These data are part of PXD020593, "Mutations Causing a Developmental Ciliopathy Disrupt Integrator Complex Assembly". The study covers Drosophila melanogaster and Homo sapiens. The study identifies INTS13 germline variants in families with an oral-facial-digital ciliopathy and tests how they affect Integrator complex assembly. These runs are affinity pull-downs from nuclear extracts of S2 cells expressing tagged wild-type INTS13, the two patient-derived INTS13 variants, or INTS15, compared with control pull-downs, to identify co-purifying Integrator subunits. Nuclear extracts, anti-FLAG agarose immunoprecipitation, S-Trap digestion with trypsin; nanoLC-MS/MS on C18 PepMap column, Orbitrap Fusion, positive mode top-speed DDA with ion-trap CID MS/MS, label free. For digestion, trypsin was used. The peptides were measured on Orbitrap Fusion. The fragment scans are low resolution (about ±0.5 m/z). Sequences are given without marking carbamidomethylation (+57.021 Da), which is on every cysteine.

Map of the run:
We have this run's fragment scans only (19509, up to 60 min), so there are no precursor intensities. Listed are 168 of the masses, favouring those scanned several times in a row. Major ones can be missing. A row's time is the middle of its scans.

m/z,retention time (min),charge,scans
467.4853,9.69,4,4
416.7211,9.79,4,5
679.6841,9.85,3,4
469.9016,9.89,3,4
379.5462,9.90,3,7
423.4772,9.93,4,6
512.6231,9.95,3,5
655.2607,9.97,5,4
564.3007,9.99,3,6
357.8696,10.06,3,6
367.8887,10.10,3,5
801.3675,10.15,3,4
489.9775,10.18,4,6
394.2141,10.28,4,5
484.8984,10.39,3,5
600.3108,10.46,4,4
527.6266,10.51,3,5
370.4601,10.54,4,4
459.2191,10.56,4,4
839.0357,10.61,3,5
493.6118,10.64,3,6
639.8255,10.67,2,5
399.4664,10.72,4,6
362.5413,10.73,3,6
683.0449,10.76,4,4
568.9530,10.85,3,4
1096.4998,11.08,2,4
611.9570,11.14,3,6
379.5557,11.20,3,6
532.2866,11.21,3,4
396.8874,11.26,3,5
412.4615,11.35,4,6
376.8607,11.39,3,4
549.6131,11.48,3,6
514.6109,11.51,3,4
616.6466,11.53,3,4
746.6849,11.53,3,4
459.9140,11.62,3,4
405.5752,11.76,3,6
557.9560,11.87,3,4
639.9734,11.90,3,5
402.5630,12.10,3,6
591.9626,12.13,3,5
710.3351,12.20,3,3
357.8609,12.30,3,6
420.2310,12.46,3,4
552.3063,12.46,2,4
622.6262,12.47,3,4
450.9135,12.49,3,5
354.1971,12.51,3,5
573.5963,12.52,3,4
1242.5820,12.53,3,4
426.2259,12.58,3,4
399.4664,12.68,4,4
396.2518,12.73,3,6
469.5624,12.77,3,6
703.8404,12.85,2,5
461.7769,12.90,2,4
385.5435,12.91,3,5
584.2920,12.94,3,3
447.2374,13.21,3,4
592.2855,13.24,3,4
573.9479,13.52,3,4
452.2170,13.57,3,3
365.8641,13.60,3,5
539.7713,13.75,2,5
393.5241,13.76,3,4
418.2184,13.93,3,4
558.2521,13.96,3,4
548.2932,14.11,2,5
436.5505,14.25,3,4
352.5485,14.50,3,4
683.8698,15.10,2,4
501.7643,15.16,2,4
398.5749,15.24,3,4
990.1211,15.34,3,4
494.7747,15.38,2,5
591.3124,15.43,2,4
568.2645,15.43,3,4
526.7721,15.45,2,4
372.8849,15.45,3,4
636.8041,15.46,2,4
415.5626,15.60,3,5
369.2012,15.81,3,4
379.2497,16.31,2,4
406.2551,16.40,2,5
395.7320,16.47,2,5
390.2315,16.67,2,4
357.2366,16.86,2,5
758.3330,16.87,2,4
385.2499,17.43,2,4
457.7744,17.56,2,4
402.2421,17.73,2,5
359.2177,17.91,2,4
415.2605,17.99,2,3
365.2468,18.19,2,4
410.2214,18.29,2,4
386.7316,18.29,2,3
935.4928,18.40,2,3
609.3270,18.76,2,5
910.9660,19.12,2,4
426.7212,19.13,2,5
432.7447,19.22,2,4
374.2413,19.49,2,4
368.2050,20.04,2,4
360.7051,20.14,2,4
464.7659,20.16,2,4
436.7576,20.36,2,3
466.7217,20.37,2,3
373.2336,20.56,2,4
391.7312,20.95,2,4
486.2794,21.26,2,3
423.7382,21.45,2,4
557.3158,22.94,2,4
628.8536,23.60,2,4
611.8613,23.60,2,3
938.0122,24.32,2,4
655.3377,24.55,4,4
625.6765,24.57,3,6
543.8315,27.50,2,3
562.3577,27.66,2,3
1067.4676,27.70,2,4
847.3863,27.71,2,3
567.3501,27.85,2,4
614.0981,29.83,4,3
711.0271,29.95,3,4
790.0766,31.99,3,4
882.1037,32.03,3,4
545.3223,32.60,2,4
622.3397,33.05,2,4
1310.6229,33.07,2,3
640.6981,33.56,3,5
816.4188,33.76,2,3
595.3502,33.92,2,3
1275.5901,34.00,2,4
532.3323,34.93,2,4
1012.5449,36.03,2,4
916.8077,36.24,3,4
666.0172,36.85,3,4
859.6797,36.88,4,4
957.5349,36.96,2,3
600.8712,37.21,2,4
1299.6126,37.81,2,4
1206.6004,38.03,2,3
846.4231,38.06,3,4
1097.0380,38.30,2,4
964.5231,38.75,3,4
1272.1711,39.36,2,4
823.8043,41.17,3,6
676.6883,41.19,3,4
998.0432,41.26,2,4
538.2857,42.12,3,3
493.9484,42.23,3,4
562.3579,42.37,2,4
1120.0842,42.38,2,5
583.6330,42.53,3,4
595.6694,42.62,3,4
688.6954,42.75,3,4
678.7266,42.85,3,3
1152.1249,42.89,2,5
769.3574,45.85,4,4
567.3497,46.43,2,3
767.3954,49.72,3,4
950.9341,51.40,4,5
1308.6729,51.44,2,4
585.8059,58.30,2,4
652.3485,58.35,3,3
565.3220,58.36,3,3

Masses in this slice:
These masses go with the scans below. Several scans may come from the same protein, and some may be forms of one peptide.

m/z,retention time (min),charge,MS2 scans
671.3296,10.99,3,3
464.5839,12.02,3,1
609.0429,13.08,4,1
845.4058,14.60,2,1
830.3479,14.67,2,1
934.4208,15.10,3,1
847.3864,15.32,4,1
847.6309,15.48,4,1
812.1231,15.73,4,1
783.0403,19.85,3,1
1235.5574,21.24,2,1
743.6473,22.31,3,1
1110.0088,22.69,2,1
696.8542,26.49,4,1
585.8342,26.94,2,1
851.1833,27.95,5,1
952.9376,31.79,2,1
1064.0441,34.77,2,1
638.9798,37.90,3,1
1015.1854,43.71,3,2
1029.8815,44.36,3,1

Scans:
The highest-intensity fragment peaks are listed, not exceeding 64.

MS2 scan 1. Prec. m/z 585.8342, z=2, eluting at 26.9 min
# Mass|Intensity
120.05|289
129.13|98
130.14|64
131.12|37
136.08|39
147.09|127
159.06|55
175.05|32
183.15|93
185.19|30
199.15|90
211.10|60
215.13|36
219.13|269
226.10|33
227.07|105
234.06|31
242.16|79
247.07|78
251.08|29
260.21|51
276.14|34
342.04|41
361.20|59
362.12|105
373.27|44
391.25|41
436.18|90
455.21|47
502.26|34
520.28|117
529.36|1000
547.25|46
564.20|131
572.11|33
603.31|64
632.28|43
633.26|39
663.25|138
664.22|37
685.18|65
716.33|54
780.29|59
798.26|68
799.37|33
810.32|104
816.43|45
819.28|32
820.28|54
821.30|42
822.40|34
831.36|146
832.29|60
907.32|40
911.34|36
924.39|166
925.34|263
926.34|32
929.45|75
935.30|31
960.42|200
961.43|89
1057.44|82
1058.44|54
Peak labels: y1+ = 147.09, a2+ = 183.15, b2+ = 211.10, y2-H2O+ = 242.16, y2+ = 260.21, y3+ = 373.27, b4+ = 455.21, y4+ = 502.26, y9-H2O++ = 520.28, y9++ = 529.36, y5+ = 603.31, y6+ = 716.33, b7-H2O+ = 780.29, b7+ = 798.26, b7+ isotope = 799.37, y7+ = 831.36, y7+ isotope = 832.29, b8+ = 911.34, y8+ = 960.42, y8+ isotope = 961.43, y9+ = 1057.44, y9+ isotope = 1058.44
Peptide: LPEDLTEIIK (99%)
Protein: Nipped-B protein (Nipped-B, Q7PLI2, Drosophila melanogaster)

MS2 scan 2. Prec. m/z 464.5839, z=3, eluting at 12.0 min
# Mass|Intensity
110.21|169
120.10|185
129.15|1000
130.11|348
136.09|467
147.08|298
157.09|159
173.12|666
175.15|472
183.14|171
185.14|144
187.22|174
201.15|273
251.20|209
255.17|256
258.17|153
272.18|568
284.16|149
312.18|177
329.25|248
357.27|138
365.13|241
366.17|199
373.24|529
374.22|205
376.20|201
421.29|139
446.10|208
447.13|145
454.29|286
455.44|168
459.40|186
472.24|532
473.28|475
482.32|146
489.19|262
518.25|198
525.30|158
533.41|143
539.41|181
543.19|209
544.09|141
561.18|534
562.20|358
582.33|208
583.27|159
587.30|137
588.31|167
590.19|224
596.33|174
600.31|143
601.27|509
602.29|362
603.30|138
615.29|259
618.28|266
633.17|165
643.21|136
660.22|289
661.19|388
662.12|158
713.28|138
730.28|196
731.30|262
Peak labels: y1+ = 147.08, b3++ = 173.12, y3+ = 376.20, y4+ = 489.19, b6+ = 590.19, y5+ = 618.28, b7-H2O+ = 643.21, b7+ = 661.19, b7+ isotope = 662.12, y6+ = 731.30
Peptide: KESSSAAIEITQK (95%)
Protein: BcDNA.LD23634 (BcDNA.LD23634, Q9V3Y5, Drosophila melanogaster)

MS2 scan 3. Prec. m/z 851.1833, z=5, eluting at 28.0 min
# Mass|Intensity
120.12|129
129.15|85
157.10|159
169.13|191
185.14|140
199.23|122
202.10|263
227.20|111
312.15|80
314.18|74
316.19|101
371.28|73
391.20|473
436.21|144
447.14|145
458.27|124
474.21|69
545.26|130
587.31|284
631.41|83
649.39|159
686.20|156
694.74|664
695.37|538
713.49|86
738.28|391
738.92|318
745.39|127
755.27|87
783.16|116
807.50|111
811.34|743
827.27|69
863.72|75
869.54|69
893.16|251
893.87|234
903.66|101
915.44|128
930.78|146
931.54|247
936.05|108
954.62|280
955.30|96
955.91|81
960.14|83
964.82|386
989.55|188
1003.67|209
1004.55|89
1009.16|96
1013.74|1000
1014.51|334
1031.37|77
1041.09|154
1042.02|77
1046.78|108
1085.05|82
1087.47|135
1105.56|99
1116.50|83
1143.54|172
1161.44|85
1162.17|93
Peak labels: imm F = 120.12, y1-H2O+ = 157.10, b2-NH3+ = 185.14, b2+ = 202.10, y4+ = 436.21, y11++ = 649.39, y12++ = 713.49, y7-NH3+ = 738.28, y7+ = 755.27, y19+++ = 783.16, b21+++ = 811.34, y21+++ = 869.54, y24+++ = 954.62, y25+++ = 1003.67, y9+ = 1031.37, y26+++ = 1046.78, y27+++ = 1085.05, a10+ = 1087.47, y18++ = 1105.56, y10-NH3+ = 1143.54
Peptide: SNPVDEKTEDEFAIAQMHEFLEEHKHEFEGFDSSSR (99%)
Protein: BcDNA.LD23634 (BcDNA.LD23634, Q9V3Y5, Drosophila melanogaster)

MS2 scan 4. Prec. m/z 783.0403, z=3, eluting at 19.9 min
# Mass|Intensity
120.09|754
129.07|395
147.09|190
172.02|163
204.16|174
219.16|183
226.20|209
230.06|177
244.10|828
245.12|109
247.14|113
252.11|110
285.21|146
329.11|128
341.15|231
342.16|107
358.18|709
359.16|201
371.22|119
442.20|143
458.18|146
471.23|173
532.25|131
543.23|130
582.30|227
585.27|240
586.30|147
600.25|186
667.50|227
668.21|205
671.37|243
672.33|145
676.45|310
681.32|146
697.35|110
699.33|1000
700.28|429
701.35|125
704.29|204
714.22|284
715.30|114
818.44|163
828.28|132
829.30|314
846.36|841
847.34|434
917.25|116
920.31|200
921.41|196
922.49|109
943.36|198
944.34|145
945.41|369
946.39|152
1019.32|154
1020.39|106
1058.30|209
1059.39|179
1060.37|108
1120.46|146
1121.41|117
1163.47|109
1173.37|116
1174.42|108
Peak labels: imm F = 120.09, y1-H2O+ = 129.07, y1+ = 147.09, y2+ = 244.10, y3+ = 358.18, y3+ isotope = 359.16, b3+ = 371.22, b4+ = 442.20, y4+ = 471.23, b5+ = 543.23, b6-H2O+ = 582.30, y5+ = 585.27, b6+ = 600.25, a7+ = 671.37, b7-H2O+ = 681.32, b7+ = 699.33, b7+ isotope = 700.28, y6+ = 714.22, y6+ isotope = 715.30, a8+ = 818.44, y7+ = 829.30, b8+ = 846.36, b8+ isotope = 847.34, y8+ = 943.36, y8+ isotope = 944.34, b9+ = 945.41, b9+ isotope = 946.39, y9+ = 1058.30, y9+ isotope = 1059.39, y10+ = 1173.37, y10+ isotope = 1174.42
Peptide: KIEATGVFVNDDDNDENINPK (99%)
Protein: BcDNA.LD23634 (BcDNA.LD23634, Q9V3Y5, Drosophila melanogaster)

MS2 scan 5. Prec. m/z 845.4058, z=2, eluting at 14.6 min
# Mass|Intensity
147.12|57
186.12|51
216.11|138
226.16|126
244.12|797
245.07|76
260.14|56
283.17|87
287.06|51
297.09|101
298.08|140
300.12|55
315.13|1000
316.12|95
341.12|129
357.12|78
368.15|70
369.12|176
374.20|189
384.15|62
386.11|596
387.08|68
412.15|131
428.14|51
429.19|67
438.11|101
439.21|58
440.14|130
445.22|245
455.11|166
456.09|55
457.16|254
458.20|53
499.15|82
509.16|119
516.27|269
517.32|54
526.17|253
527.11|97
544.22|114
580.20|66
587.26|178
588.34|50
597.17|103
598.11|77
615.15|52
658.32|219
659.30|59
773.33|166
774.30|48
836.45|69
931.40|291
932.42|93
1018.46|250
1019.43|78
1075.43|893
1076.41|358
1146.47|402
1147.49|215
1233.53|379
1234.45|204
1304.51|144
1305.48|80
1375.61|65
Peak labels: y1+ = 147.12, a2+ = 216.11, b2-H2O+ = 226.16, b2+ = 244.12, y2+ = 260.14, a3+ = 287.06, b3-H2O+ = 297.09, b3-NH3+ = 298.08, b3+ = 315.13, y3-NH3+ = 357.12, b4-H2O+ = 368.15, b4-NH3+ = 369.12, y3+ = 374.20, b4+ = 386.11, b4+ isotope = 387.08, y4-NH3+ = 428.14, a5+ = 429.19, b5-NH3+ = 440.14, y4+ = 445.22, b5+ = 457.16, b5+ isotope = 458.20, y5-NH3+ = 499.15, y5+ = 516.27, y5+ isotope = 517.32, b6-H2O+ = 526.17, b6+ = 544.22, y6+ = 587.26, y6+ isotope = 588.34, b7-H2O+ = 597.17, b7+ = 615.15, y7+ = 658.32, y7+ isotope = 659.30, y8+ = 773.33, y8+ isotope = 774.30, p-H2O++ = 836.45, y10+ = 931.40, y10+ isotope = 932.42, y11+ = 1018.46, y11+ isotope = 1019.43, y12+ = 1075.43, y12+ isotope = 1076.41, y13+ = 1146.47, y13+ isotope = 1147.49, y14+ = 1233.53, y14+ isotope = 1234.45, y15+ = 1304.51, y15+ isotope = 1305.48, y16+ = 1375.61
Peptide: NEAAASAGSSADAAAANIK (99%)
Protein: BcDNA.LD23634 (BcDNA.LD23634, Q9V3Y5, Drosophila melanogaster)

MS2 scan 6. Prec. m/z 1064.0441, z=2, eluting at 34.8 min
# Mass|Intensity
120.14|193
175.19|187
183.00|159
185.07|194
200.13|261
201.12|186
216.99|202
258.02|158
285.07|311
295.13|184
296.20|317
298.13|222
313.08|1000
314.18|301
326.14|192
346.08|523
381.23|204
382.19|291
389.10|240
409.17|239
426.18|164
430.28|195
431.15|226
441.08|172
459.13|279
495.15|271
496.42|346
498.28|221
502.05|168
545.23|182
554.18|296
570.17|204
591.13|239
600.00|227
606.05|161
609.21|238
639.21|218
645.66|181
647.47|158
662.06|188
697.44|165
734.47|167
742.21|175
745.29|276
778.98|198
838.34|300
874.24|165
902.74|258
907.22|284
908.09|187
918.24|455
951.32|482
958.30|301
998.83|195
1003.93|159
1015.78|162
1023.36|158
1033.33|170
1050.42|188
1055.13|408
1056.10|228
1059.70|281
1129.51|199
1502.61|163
Peak labels: b2-NH3+ = 183.00, b2+ = 200.13, y2-H2O+ = 258.02, a3+ = 285.07, b3-H2O+ = 295.13, b3+ = 313.08, y3+ = 389.10, b4-NH3+ = 409.17, b4+ = 426.18, b5-H2O+ = 495.15, y5-H2O+ = 591.13, y5+ = 609.21, y7+ = 838.34, y8+ = 951.32, y9+ = 1050.42, p-H2O++ = 1055.13
Peptide: QALISLGSFCVLNDGYLTR (95%)
Protein: Nipped-B protein (Nipped-B, Q7PLI2, Drosophila melanogaster)

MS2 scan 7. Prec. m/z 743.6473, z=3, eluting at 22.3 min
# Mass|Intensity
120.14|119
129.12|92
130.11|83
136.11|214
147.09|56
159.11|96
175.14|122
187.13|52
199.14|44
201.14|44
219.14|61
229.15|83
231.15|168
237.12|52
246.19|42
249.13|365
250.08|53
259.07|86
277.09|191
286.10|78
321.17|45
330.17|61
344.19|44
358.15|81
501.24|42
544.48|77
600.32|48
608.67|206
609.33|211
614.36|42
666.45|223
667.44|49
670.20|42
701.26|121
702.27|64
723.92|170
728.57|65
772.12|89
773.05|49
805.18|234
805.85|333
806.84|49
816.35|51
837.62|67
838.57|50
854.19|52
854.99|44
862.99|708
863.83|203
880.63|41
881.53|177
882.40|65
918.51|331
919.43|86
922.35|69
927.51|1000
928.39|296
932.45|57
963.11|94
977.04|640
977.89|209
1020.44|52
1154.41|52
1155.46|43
Peak labels: imm F = 120.14, imm Y = 136.11, y1+ = 175.14, a2+ = 249.13, b2-H2O+ = 259.07, b2+ = 277.09, y2-NH3+ = 321.17, b3-H2O+ = 358.15, y3+ = 501.24, y8++ = 544.48, y9++ = 608.67, y4+ = 614.36, y10++ = 666.45, y5+ = 701.26, y5+ isotope = 702.27, y11++ = 723.92, y12++ = 805.18, y6+ = 816.35, y13++ = 862.99, y14-H2O++ = 918.51, y14++ = 927.51, y15++ = 977.04
Peptide: EFVEDYDDERDDSLYYR (99%)
Protein: BcDNA.LD23634 (BcDNA.LD23634, Q9V3Y5, Drosophila melanogaster)

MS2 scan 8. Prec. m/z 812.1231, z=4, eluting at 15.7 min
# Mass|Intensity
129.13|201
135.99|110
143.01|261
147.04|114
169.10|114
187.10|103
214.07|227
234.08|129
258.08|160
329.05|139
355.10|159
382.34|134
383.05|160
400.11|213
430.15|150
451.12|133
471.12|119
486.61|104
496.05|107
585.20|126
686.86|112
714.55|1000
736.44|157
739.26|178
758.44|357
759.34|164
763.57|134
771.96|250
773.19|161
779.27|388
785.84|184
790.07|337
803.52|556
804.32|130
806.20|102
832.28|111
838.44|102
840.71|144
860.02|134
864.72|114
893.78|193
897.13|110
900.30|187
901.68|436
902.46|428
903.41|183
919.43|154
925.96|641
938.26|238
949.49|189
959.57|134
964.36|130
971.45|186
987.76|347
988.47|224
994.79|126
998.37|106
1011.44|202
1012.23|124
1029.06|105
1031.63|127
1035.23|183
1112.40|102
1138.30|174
Peak labels: y1-H2O+ = 129.13, b2+ = 143.01, y1+ = 147.04, b3+ = 214.07, b5+ = 400.11, b6+ = 471.12, y7+ = 758.44, y7+ isotope = 759.34, b18-H2O++ or b18-NH3++ = 779.27, y19++ = 893.78, y9+ = 900.30, y30+++ = 925.96, b21++ = 938.26, y10+ or b12+ = 971.45, y32+++ = 987.76, y24++ or b26++ = 1138.30
Peptide: AAAADAAGDAADN[Deamidated]GTSKDGEDAADAAAAAPAKESVK (75%)
Protein: Bacchus (Bacc, Q9VQF7, Drosophila melanogaster), if the peptide is right

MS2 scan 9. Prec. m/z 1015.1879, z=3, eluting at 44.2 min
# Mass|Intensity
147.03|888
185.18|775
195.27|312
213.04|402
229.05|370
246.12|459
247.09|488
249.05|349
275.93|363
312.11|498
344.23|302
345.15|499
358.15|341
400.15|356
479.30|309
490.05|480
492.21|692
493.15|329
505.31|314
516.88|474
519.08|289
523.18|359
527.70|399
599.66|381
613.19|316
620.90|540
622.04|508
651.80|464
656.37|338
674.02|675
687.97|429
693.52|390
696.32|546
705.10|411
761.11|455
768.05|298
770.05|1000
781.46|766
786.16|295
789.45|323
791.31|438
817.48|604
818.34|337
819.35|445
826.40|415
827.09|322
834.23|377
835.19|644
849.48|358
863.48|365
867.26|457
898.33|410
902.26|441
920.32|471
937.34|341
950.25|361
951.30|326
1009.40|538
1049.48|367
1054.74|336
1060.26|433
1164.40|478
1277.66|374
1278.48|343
Peak labels: y1+ = 147.03, b2+ = 213.04, y2+ = 246.12, y3+ = 345.15, y4+ = 492.21, b15++ = 761.11, y7+ = 791.31, b9-H2O+ = 819.35, y14++ = 826.40, b16++ = 834.23, y8+ = 920.32, p-H2O+++ = 1009.40, y9+ = 1049.48, y10+ = 1164.40, y11+ = 1277.66, y11+ isotope = 1278.48
Peptide: VLAGSPPQSILDDVQM[Oxidation]VLDEEAEVFVVK (90%)
Protein: BcDNA.LD23634 (BcDNA.LD23634, Q9V3Y5, Drosophila melanogaster)

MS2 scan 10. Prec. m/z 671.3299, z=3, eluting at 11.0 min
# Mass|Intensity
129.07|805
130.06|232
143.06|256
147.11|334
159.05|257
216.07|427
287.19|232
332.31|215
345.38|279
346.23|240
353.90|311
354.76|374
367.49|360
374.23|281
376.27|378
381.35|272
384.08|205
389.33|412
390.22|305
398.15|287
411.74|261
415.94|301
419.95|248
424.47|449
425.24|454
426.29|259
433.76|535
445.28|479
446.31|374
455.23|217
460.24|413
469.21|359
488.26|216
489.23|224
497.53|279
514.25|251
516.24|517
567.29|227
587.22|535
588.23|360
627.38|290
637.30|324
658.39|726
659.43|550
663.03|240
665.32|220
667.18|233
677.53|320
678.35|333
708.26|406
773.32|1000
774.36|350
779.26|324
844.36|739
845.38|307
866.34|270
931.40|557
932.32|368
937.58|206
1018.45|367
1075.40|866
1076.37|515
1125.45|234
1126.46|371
Relative to scan 5, the neutral mass is about 322.17 Da heavier. Shared peaks include that scan's y4+, y5+, y6+, y7+, y8+, y10+, y11+ and y12+. Moved by the same mass: that scan's b3+ to 637.30 (b6+ here), b4+ to 708.26 (b7+ here), b5+ to 779.26 (b8+ here), b6+ to 866.34 (b9+ here).
Peak labels: y1-H2O+ = 129.07, y1+ = 147.11, b11+++ = 332.31, b7++ = 354.76, y3+ = 374.23, b9++ = 433.76, y4+ = 445.28, b10++ = 469.21, b11-NH3++ or b11-H2O++ = 489.23, b11++ = 497.53, y5+ = 516.24, y6+ = 587.22, b6+ = 637.30, y7+ = 658.39, p-H2O+++ = 665.32, b7+ = 708.26, y8+ = 773.32, y8+ isotope = 774.36, b8+ = 779.26, y9+ = 844.36, b9+ = 866.34, y10+ = 931.40, y10+ isotope = 932.32, y11+ = 1018.45, y12+ = 1075.40, y12+ isotope = 1076.37
Peptide: HGKNEAAASAGSSADAAAANIK (99%)
Protein: BcDNA.LD23634 (BcDNA.LD23634, Q9V3Y5, Drosophila melanogaster)

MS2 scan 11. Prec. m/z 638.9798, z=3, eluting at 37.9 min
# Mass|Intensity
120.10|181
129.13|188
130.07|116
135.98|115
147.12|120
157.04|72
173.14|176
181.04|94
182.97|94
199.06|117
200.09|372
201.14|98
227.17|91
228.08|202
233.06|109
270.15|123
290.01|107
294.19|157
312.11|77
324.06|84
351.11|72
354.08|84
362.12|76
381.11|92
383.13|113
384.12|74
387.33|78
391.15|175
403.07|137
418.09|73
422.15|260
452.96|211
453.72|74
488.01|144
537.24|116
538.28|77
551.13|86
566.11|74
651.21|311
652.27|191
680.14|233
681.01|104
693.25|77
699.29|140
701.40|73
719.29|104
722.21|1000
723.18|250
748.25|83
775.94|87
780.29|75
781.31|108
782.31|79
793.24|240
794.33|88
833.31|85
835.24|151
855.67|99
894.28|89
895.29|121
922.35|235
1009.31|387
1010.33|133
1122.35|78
Peak labels: imm F = 120.10, imm Y = 135.98, y1+ = 147.12, a2+ = 200.09, b2+ = 228.08, y2+ = 294.19, y3+ = 351.11, y7++ = 362.12, b3+ = 391.15, y8++ = 418.09, y4+ = 422.15, y5+ = 537.24, b4+ = 551.13, y6+ = 651.21, b5+ = 680.14, b5+ isotope = 681.01, y7+ = 722.21, y7+ isotope = 723.18, b6+ = 793.24, b6+ isotope = 794.33, y8+ = 835.24, y9+ = 922.35, y10+ = 1009.31, y10+ isotope = 1010.33, y11+ = 1122.35
Peptide: NLYCEILSSIANDAGFK (99%)
Protein: Nipped-B protein (Nipped-B, Q7PLI2, Drosophila melanogaster)

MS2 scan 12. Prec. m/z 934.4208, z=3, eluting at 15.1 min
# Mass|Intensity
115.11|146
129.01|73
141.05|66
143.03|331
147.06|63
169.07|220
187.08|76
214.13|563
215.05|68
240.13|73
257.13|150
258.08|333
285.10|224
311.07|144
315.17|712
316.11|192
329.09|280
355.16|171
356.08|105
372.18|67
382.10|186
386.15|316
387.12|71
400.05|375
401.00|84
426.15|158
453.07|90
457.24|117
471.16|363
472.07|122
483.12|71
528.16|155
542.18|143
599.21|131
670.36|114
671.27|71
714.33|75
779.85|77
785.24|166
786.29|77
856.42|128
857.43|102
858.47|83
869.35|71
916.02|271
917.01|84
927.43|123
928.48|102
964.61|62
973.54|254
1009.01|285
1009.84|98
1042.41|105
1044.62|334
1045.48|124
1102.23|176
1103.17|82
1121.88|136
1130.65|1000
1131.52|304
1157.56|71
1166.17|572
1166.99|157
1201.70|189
Peak labels: a2+ = 115.11, y1-H2O+ = 129.01, b2+ = 143.03, y1+ = 147.06, b3+ = 214.13, a4+ = 257.13, b4+ = 285.10, y3+ = 315.17, a5+ = 372.18, b5-H2O+ = 382.10, y4+ = 386.15, y4+ isotope = 387.12, b5+ = 400.05, b5+ isotope = 401.00, b6-H2O+ = 453.07, y5+ = 457.24, b6+ = 471.16, b6+ isotope = 472.07, y6+ = 528.16, b7+ = 542.18, b8+ or y7+ = 599.21, y8+ = 670.36, b9+ = 714.33, y17++ = 779.85, b10+ = 785.24, b10+ isotope = 786.29, y10+ = 856.42, y20++ = 916.02, y11+ = 927.43, y21++ or b22++ = 973.54, y22++ or b23++ = 1009.01, y12+ = 1042.41, y23++ = 1044.62, y24++ or b25++ = 1102.23, y25++ = 1130.65, y26++ = 1166.17, y27++ = 1201.70
Peptide: AAAADAAGDAADNGTSKDGEDAADAAAAAPAK (99%)
Protein: Bacchus (Bacc, Q9VQF7, Drosophila melanogaster)

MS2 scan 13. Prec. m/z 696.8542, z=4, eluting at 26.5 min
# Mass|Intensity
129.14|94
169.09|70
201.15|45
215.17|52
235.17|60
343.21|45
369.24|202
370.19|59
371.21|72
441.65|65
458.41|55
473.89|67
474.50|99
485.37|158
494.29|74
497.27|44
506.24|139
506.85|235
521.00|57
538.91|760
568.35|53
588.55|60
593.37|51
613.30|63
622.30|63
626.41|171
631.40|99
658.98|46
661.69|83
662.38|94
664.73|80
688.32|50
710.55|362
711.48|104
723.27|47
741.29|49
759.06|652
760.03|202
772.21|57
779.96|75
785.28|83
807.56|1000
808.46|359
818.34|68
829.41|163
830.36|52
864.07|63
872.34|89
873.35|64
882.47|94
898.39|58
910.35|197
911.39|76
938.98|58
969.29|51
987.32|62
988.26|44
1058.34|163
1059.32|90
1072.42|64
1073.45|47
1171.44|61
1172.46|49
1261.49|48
Peak labels: b2+ = 169.09, y3+ = 369.24, y3+ isotope = 370.19, b5+ = 494.29, y4+ = 497.27, y13+++ = 506.24, y14+++ = 538.91, y5+ = 568.35, y10++ = 593.37, y12++ = 710.55, y13++ = 759.06, b7+ = 772.21, y14++ = 807.56, y22+++ = 829.41, y15++ = 864.07, b9+ = 987.32, b9+ isotope = 988.26, b10+ = 1058.34, b10+ isotope = 1059.32, b11+ = 1171.44, b11+ isotope = 1172.46
Peptide: APMPPFMNTAIPPPHIMQNMAKPPR (99%)
Protein: BcDNA.LD23634 (BcDNA.LD23634, Q9V3Y5, Drosophila melanogaster)

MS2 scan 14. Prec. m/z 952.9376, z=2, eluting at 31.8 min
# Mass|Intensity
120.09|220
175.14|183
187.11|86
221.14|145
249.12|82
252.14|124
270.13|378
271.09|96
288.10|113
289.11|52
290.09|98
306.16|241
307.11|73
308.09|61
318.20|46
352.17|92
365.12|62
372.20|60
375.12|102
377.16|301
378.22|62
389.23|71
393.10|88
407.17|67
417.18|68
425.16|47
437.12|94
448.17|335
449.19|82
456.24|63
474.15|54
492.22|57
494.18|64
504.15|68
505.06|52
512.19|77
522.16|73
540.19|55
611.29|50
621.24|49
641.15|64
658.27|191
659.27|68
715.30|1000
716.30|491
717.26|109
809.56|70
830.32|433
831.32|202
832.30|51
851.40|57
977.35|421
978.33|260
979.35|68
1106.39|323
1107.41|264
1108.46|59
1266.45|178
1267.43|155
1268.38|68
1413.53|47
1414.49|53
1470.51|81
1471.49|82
Peak labels: imm F = 120.09, y1+ = 175.14, b2+ = 187.11, b3-H2O+ = 270.13, b3+ = 288.10, y2+ = 306.16, y3+ = 377.16, y3+ isotope = 378.22, a4+ = 407.17, b4-H2O+ = 417.18, y4+ = 448.17, y4+ isotope = 449.19, b5-H2O+ = 474.15, b5+ = 492.22, a6+ = 611.29, b6-H2O+ = 621.24, y6+ = 658.27, y6+ isotope = 659.27, y7+ = 715.30, y7+ isotope = 716.30, y8+ = 830.32, y8+ isotope = 831.32, y9+ = 977.35, y9+ isotope = 978.33, y10+ = 1106.39, y10+ isotope = 1107.41, y11+ = 1266.45, y11+ isotope = 1267.43, y12+ = 1413.53, y13+ = 1470.51, y13+ isotope = 1471.49
Peptide: VSTFGFCEFDGPIAAMR (99%)
Protein: BcDNA.LD23634 (BcDNA.LD23634, Q9V3Y5, Drosophila melanogaster)

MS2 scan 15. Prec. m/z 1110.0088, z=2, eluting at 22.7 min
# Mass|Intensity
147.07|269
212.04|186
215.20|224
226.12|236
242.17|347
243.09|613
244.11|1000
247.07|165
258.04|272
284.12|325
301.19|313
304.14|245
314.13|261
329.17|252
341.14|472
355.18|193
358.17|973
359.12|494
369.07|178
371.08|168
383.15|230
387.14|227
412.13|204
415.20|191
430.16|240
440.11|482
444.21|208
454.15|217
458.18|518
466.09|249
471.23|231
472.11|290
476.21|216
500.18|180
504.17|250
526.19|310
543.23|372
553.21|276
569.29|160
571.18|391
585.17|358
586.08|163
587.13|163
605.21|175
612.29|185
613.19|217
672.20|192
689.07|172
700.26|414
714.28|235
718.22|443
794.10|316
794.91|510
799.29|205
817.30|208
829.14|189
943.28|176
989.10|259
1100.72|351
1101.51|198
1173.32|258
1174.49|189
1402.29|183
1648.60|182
Against scan 4, the neutral mass is about 128.10 Da lighter. Shared peaks include scan 4's y1+, y2+, y3+, y4+, y5+, y6+, y8+ and y10+. Shifted by that mass: that scan's b3+ to 243.09 (b2+ here), b4+ to 314.13 (b3+ here), b5+ to 415.20 (b4+ here), b6+ to 472.11 (b5+ here), b7+ to 571.18 (b6+ here).
Peak labels: y1+ = 147.07, a2+ = 215.20, y2-H2O+ = 226.12, b2+ = 243.09, y2+ = 244.11, b3+ = 314.13, y3-NH3+ = 341.14, y3+ = 358.17, a4+ = 387.14, b4+ = 415.20, a5+ = 444.21, b5-H2O+ = 454.15, y4+ = 471.23, b5+ = 472.11, a6+ = 543.23, b6-H2O+ = 553.21, b6+ = 571.18, y5+ = 585.17, y5+ isotope = 586.08, y10++ = 587.13, b7-H2O+ = 700.26, y6+ = 714.28, b7+ = 718.22, b8-H2O+ = 799.29, b8+ = 817.30, y8+ = 943.28, y18++ = 989.10, p-H2O++ = 1100.72, y10+ = 1173.32, y10+ isotope = 1174.49, y14+ = 1648.60
Peptide: IEATGVFVNDDDNDENINPK (99%)
Protein: BcDNA.LD23634 (BcDNA.LD23634, Q9V3Y5, Drosophila melanogaster)

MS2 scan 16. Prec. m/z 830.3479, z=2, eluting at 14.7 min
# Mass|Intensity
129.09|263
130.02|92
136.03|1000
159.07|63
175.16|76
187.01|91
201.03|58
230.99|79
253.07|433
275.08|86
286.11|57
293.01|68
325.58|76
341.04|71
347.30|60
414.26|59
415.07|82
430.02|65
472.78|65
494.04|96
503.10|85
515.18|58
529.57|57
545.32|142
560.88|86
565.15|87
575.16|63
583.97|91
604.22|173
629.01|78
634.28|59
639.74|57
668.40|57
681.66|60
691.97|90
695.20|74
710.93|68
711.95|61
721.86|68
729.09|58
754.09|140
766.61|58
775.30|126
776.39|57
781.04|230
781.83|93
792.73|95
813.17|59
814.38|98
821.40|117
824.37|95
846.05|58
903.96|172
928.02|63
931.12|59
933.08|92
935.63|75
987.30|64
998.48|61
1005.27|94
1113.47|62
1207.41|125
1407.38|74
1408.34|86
Peak labels: imm Y = 136.03, y2+ = 253.07, b9++ = 503.10, b5+ = 545.32, b11++ = 604.22, b7+ = 775.30, b7+ isotope = 776.39, p-H2O++ = 821.40, b9-H2O+ = 987.30, b9+ = 1005.27, b11+ = 1207.41, b13+ = 1407.38
Peptide: KIDSTDDETSDAEYA (99%)
Protein: Nipped-B protein (Nipped-B, Q7PLI2, Drosophila melanogaster)

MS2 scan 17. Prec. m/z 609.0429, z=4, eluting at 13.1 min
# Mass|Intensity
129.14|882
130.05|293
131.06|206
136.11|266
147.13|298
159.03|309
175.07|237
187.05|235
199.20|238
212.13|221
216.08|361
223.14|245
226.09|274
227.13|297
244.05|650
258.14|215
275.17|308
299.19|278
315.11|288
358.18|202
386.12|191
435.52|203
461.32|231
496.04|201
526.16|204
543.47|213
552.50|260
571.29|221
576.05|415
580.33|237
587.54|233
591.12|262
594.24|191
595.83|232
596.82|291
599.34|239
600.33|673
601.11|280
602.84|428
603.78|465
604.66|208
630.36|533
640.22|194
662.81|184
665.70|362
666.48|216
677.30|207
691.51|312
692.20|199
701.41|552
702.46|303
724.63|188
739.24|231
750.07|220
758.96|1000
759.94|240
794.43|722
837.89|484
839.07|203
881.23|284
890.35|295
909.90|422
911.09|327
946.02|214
Compared with scan 5, the neutral mass is about 743.35 Da heavier. Recurring here: that scan's b2+, b3+, b4+ and y1+.
Peak labels: y1-H2O+ = 129.14, y1+ = 147.13, a2+ = 216.08, b2-H2O+ = 226.09, b2+ = 244.05, y3-NH3+ = 258.14, y3+ = 275.17, b3+ = 315.11, a4+ = 358.18, b4+ = 386.12, b6-H2O+ = 526.16, b13++ = 552.50, y13++ = 665.70, y14++ = 701.41, y15++ = 758.96, y16++ = 794.43, y17++ = 837.89, y8+ = 890.35, y19++ = 909.90
Peptide: NEAAASAGSSADAAAANIKKDEN[Deamidated]GAK (85%)
Protein: BcDNA.LD23634 (BcDNA.LD23634, Q9V3Y5, Drosophila melanogaster)

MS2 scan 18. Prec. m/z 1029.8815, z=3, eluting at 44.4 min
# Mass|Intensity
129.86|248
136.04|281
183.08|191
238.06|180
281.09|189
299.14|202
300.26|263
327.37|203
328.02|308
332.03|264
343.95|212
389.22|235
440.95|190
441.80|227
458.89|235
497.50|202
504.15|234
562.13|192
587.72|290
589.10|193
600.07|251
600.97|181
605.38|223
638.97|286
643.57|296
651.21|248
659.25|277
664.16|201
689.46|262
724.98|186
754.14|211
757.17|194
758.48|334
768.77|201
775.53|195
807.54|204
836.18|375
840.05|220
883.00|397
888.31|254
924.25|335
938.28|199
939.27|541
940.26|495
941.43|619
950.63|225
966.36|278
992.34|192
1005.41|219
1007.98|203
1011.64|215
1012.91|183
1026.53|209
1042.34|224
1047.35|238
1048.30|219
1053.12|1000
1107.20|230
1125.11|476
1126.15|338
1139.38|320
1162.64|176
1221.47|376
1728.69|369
Peak labels: none
Peptide: unassigned

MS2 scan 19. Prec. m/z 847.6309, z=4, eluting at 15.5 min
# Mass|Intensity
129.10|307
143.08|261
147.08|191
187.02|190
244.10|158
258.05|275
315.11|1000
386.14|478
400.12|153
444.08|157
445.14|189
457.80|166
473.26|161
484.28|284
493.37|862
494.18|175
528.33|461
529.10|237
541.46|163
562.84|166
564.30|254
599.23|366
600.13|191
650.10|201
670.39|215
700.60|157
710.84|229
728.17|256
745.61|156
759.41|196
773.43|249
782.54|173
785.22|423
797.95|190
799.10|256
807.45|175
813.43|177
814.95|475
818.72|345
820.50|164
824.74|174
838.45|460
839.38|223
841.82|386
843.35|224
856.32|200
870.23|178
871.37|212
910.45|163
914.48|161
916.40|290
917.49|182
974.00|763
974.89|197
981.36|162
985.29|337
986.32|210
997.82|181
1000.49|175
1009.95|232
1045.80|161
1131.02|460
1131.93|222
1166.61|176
Against scan 12, the neutral mass is about 586.25 Da heavier. Shared peaks include scan 12's y3+, y4+, y6+, y8+, y10+, y20++, y25++ and y26++.
Peak labels: y1-H2O+ = 129.10, b2+ = 143.08, y1+ = 147.08, y3+ = 315.11, y4+ = 386.14, b9++ = 400.12, b11++ = 493.37, y6+ = 528.33, b13++ = 564.30, y7+ = 599.23, y7+ isotope = 600.13, y8+ = 670.39, b8+ = 728.17, y9+ = 785.22, b9+ = 799.10, p-H2O++++ = 843.35, y10+ = 856.32, b10+ = 870.23, y11-NH3+ = 910.45, y20++ = 916.40, y21++ = 974.00, b11+ = 985.29, b11+ isotope = 986.32, y25++ = 1131.02, y26++ = 1166.61
Peptide: AAAEDKAAAADAAGDAADN[Deamidated]GTSKDGEDAADAAAAAPAK (85%)
Protein: Bacchus (Bacc, Q9VQF7, Drosophila melanogaster)

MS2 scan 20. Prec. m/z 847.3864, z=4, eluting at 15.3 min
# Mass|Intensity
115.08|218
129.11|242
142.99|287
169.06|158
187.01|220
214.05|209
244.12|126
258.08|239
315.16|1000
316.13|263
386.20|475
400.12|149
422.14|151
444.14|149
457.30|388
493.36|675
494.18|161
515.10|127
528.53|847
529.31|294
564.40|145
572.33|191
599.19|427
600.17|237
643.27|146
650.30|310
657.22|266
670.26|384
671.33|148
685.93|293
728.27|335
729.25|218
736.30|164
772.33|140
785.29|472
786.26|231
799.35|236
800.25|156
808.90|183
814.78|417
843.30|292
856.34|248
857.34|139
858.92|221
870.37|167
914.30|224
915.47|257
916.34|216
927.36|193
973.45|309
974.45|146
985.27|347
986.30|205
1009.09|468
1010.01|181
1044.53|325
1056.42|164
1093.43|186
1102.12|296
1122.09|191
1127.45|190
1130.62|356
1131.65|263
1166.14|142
Against scan 19, the neutral mass is about 0.98 Da lighter. The peaks in common include scan 19's y3+, y4+, y7+, y8+, y9+, y10+, y25++ and y26++.
Peak labels: a2+ = 115.08, b2+ = 142.99, b3+ = 214.05, y3+ = 315.16, y4+ = 386.20, b9++ = 400.12, y5+ = 457.30, b11++ = 493.36, b12++ = 528.53, b13++ = 564.40, y7+ = 599.19, b15++ = 650.30, b7+ = 657.22, y8+ = 670.26, y8+ isotope = 671.33, b16++ = 685.93, b8+ = 728.27, y16++ = 736.30, y9+ = 785.29, y9+ isotope = 786.26, b9+ = 799.35, b9+ isotope = 800.25, y10+ = 856.34, y10+ isotope = 857.34, y19++ = 858.92, b10+ = 870.37, y11+ = 927.36, y21++ = 973.45, b11+ = 985.27, b11+ isotope = 986.30, y22++ = 1009.09, y23++ = 1044.53, b12+ = 1056.42, y24++ = 1102.12, b13+ = 1127.45, y25++ = 1130.62, y26++ = 1166.14
Peptide: AAAEDKAAAADAAGDAADNGTSKDGEDAADAAAAAPAK (99%)
Protein: Bacchus (Bacc, Q9VQF7, Drosophila melanogaster)

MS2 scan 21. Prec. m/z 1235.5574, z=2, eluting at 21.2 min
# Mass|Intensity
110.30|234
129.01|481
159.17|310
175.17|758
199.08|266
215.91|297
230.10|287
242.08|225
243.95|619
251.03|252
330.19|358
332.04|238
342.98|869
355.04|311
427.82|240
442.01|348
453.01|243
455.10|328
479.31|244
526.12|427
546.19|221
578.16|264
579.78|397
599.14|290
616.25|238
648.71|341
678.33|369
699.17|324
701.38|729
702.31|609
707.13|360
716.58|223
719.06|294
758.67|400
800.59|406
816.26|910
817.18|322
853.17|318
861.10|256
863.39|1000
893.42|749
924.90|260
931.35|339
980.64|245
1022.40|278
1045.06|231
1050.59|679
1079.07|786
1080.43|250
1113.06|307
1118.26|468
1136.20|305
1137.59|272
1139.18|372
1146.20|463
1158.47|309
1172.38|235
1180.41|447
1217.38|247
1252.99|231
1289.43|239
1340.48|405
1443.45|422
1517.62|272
Relative to scan 7, this peptide measures about 241.18 Da heavier. Recurring here: scan 7's y1+, y5+ and y6+.
Peak labels: y1+ = 175.17, b2+ = 242.08, b5-H2O+ = 599.14, y5+ = 701.38, y6+ = 816.26, y6+ isotope = 817.18, b7+ = 861.10, y7+ = 931.35, y16++ = 1050.59
Peptide: LKEFVEDYDDERDDSLYYR (90%)
Protein: BcDNA.LD23634 (BcDNA.LD23634, Q9V3Y5, Drosophila melanogaster)

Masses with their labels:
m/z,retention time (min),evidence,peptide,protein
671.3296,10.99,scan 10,HGKNEAAASAGSSADAAAANIK,BcDNA.LD23634 (Q9V3Y5)
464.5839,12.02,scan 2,KESSSAAIEITQK,BcDNA.LD23634 (Q9V3Y5)
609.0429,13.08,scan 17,NEAAASAGSSADAAAANIKKDEN[Deamidated]GAK,BcDNA.LD23634 (Q9V3Y5)
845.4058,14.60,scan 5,NEAAASAGSSADAAAANIK,BcDNA.LD23634 (Q9V3Y5)
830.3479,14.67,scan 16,KIDSTDDETSDAEYA,Nipped-B
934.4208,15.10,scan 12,AAAADAAGDAADNGTSKDGEDAADAAAAAPAK,Bacc
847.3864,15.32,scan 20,AAAEDKAAAADAAGDAADNGTSKDGEDAADAAAAAPAK,Bacc
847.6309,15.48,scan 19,AAAEDKAAAADAAGDAADN[Deamidated]GTSKDGEDAADAAAAAPAK,Bacc
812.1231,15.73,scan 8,AAAADAAGDAADN[Deamidated]GTSKDGEDAADAAAAAPAKESVK (uncertain),"Bacc, if the peptide is right"
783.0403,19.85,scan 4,KIEATGVFVNDDDNDENINPK,BcDNA.LD23634 (Q9V3Y5)
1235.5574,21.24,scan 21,LKEFVEDYDDERDDSLYYR,BcDNA.LD23634 (Q9V3Y5)
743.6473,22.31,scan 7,EFVEDYDDERDDSLYYR,BcDNA.LD23634 (Q9V3Y5)
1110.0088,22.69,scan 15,IEATGVFVNDDDNDENINPK,BcDNA.LD23634 (Q9V3Y5)
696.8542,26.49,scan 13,APMPPFMNTAIPPPHIMQNMAKPPR,BcDNA.LD23634 (Q9V3Y5)
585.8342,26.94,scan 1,LPEDLTEIIK,Nipped-B
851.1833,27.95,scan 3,SNPVDEKTEDEFAIAQMHEFLEEHKHEFEGFDSSSR,BcDNA.LD23634 (Q9V3Y5)
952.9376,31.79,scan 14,VSTFGFCEFDGPIAAMR,BcDNA.LD23634 (Q9V3Y5)
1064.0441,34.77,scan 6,QALISLGSFCVLNDGYLTR,Nipped-B
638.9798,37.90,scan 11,NLYCEILSSIANDAGFK,Nipped-B
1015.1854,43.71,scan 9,VLAGSPPQSILDDVQM[Oxidation]VLDEEAEVFVVK,BcDNA.LD23634 (Q9V3Y5)
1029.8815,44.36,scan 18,unknown,-

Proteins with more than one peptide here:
- Scans 1, 6, 11 and 16: 4 peptides of Nipped-B protein (Nipped-B, Q7PLI2, Drosophila melanogaster). These scans cover residues 1558-1576, 1581-1597, 1870-1879 and 2063-2077 of its 2077 residues.
- Scans 2, 3, 4, 5, 7, 9, 10, 13, 14, 15, 17 and 21: 12 peptides of BcDNA.LD23634 (BcDNA.LD23634, Q9V3Y5, Drosophila melanogaster). These scans cover residues 7-31, 93-109, 150-185, 331-343, 495-513, 725-745, 855-883 and 952-979 of its 998 residues.
- Scans 12, 19 and 20: 2 peptides of Bacchus (Bacc, Q9VQF7, Drosophila melanogaster). These scans cover residues 34-71 of its 152 residues. Scan 8 may belong here too.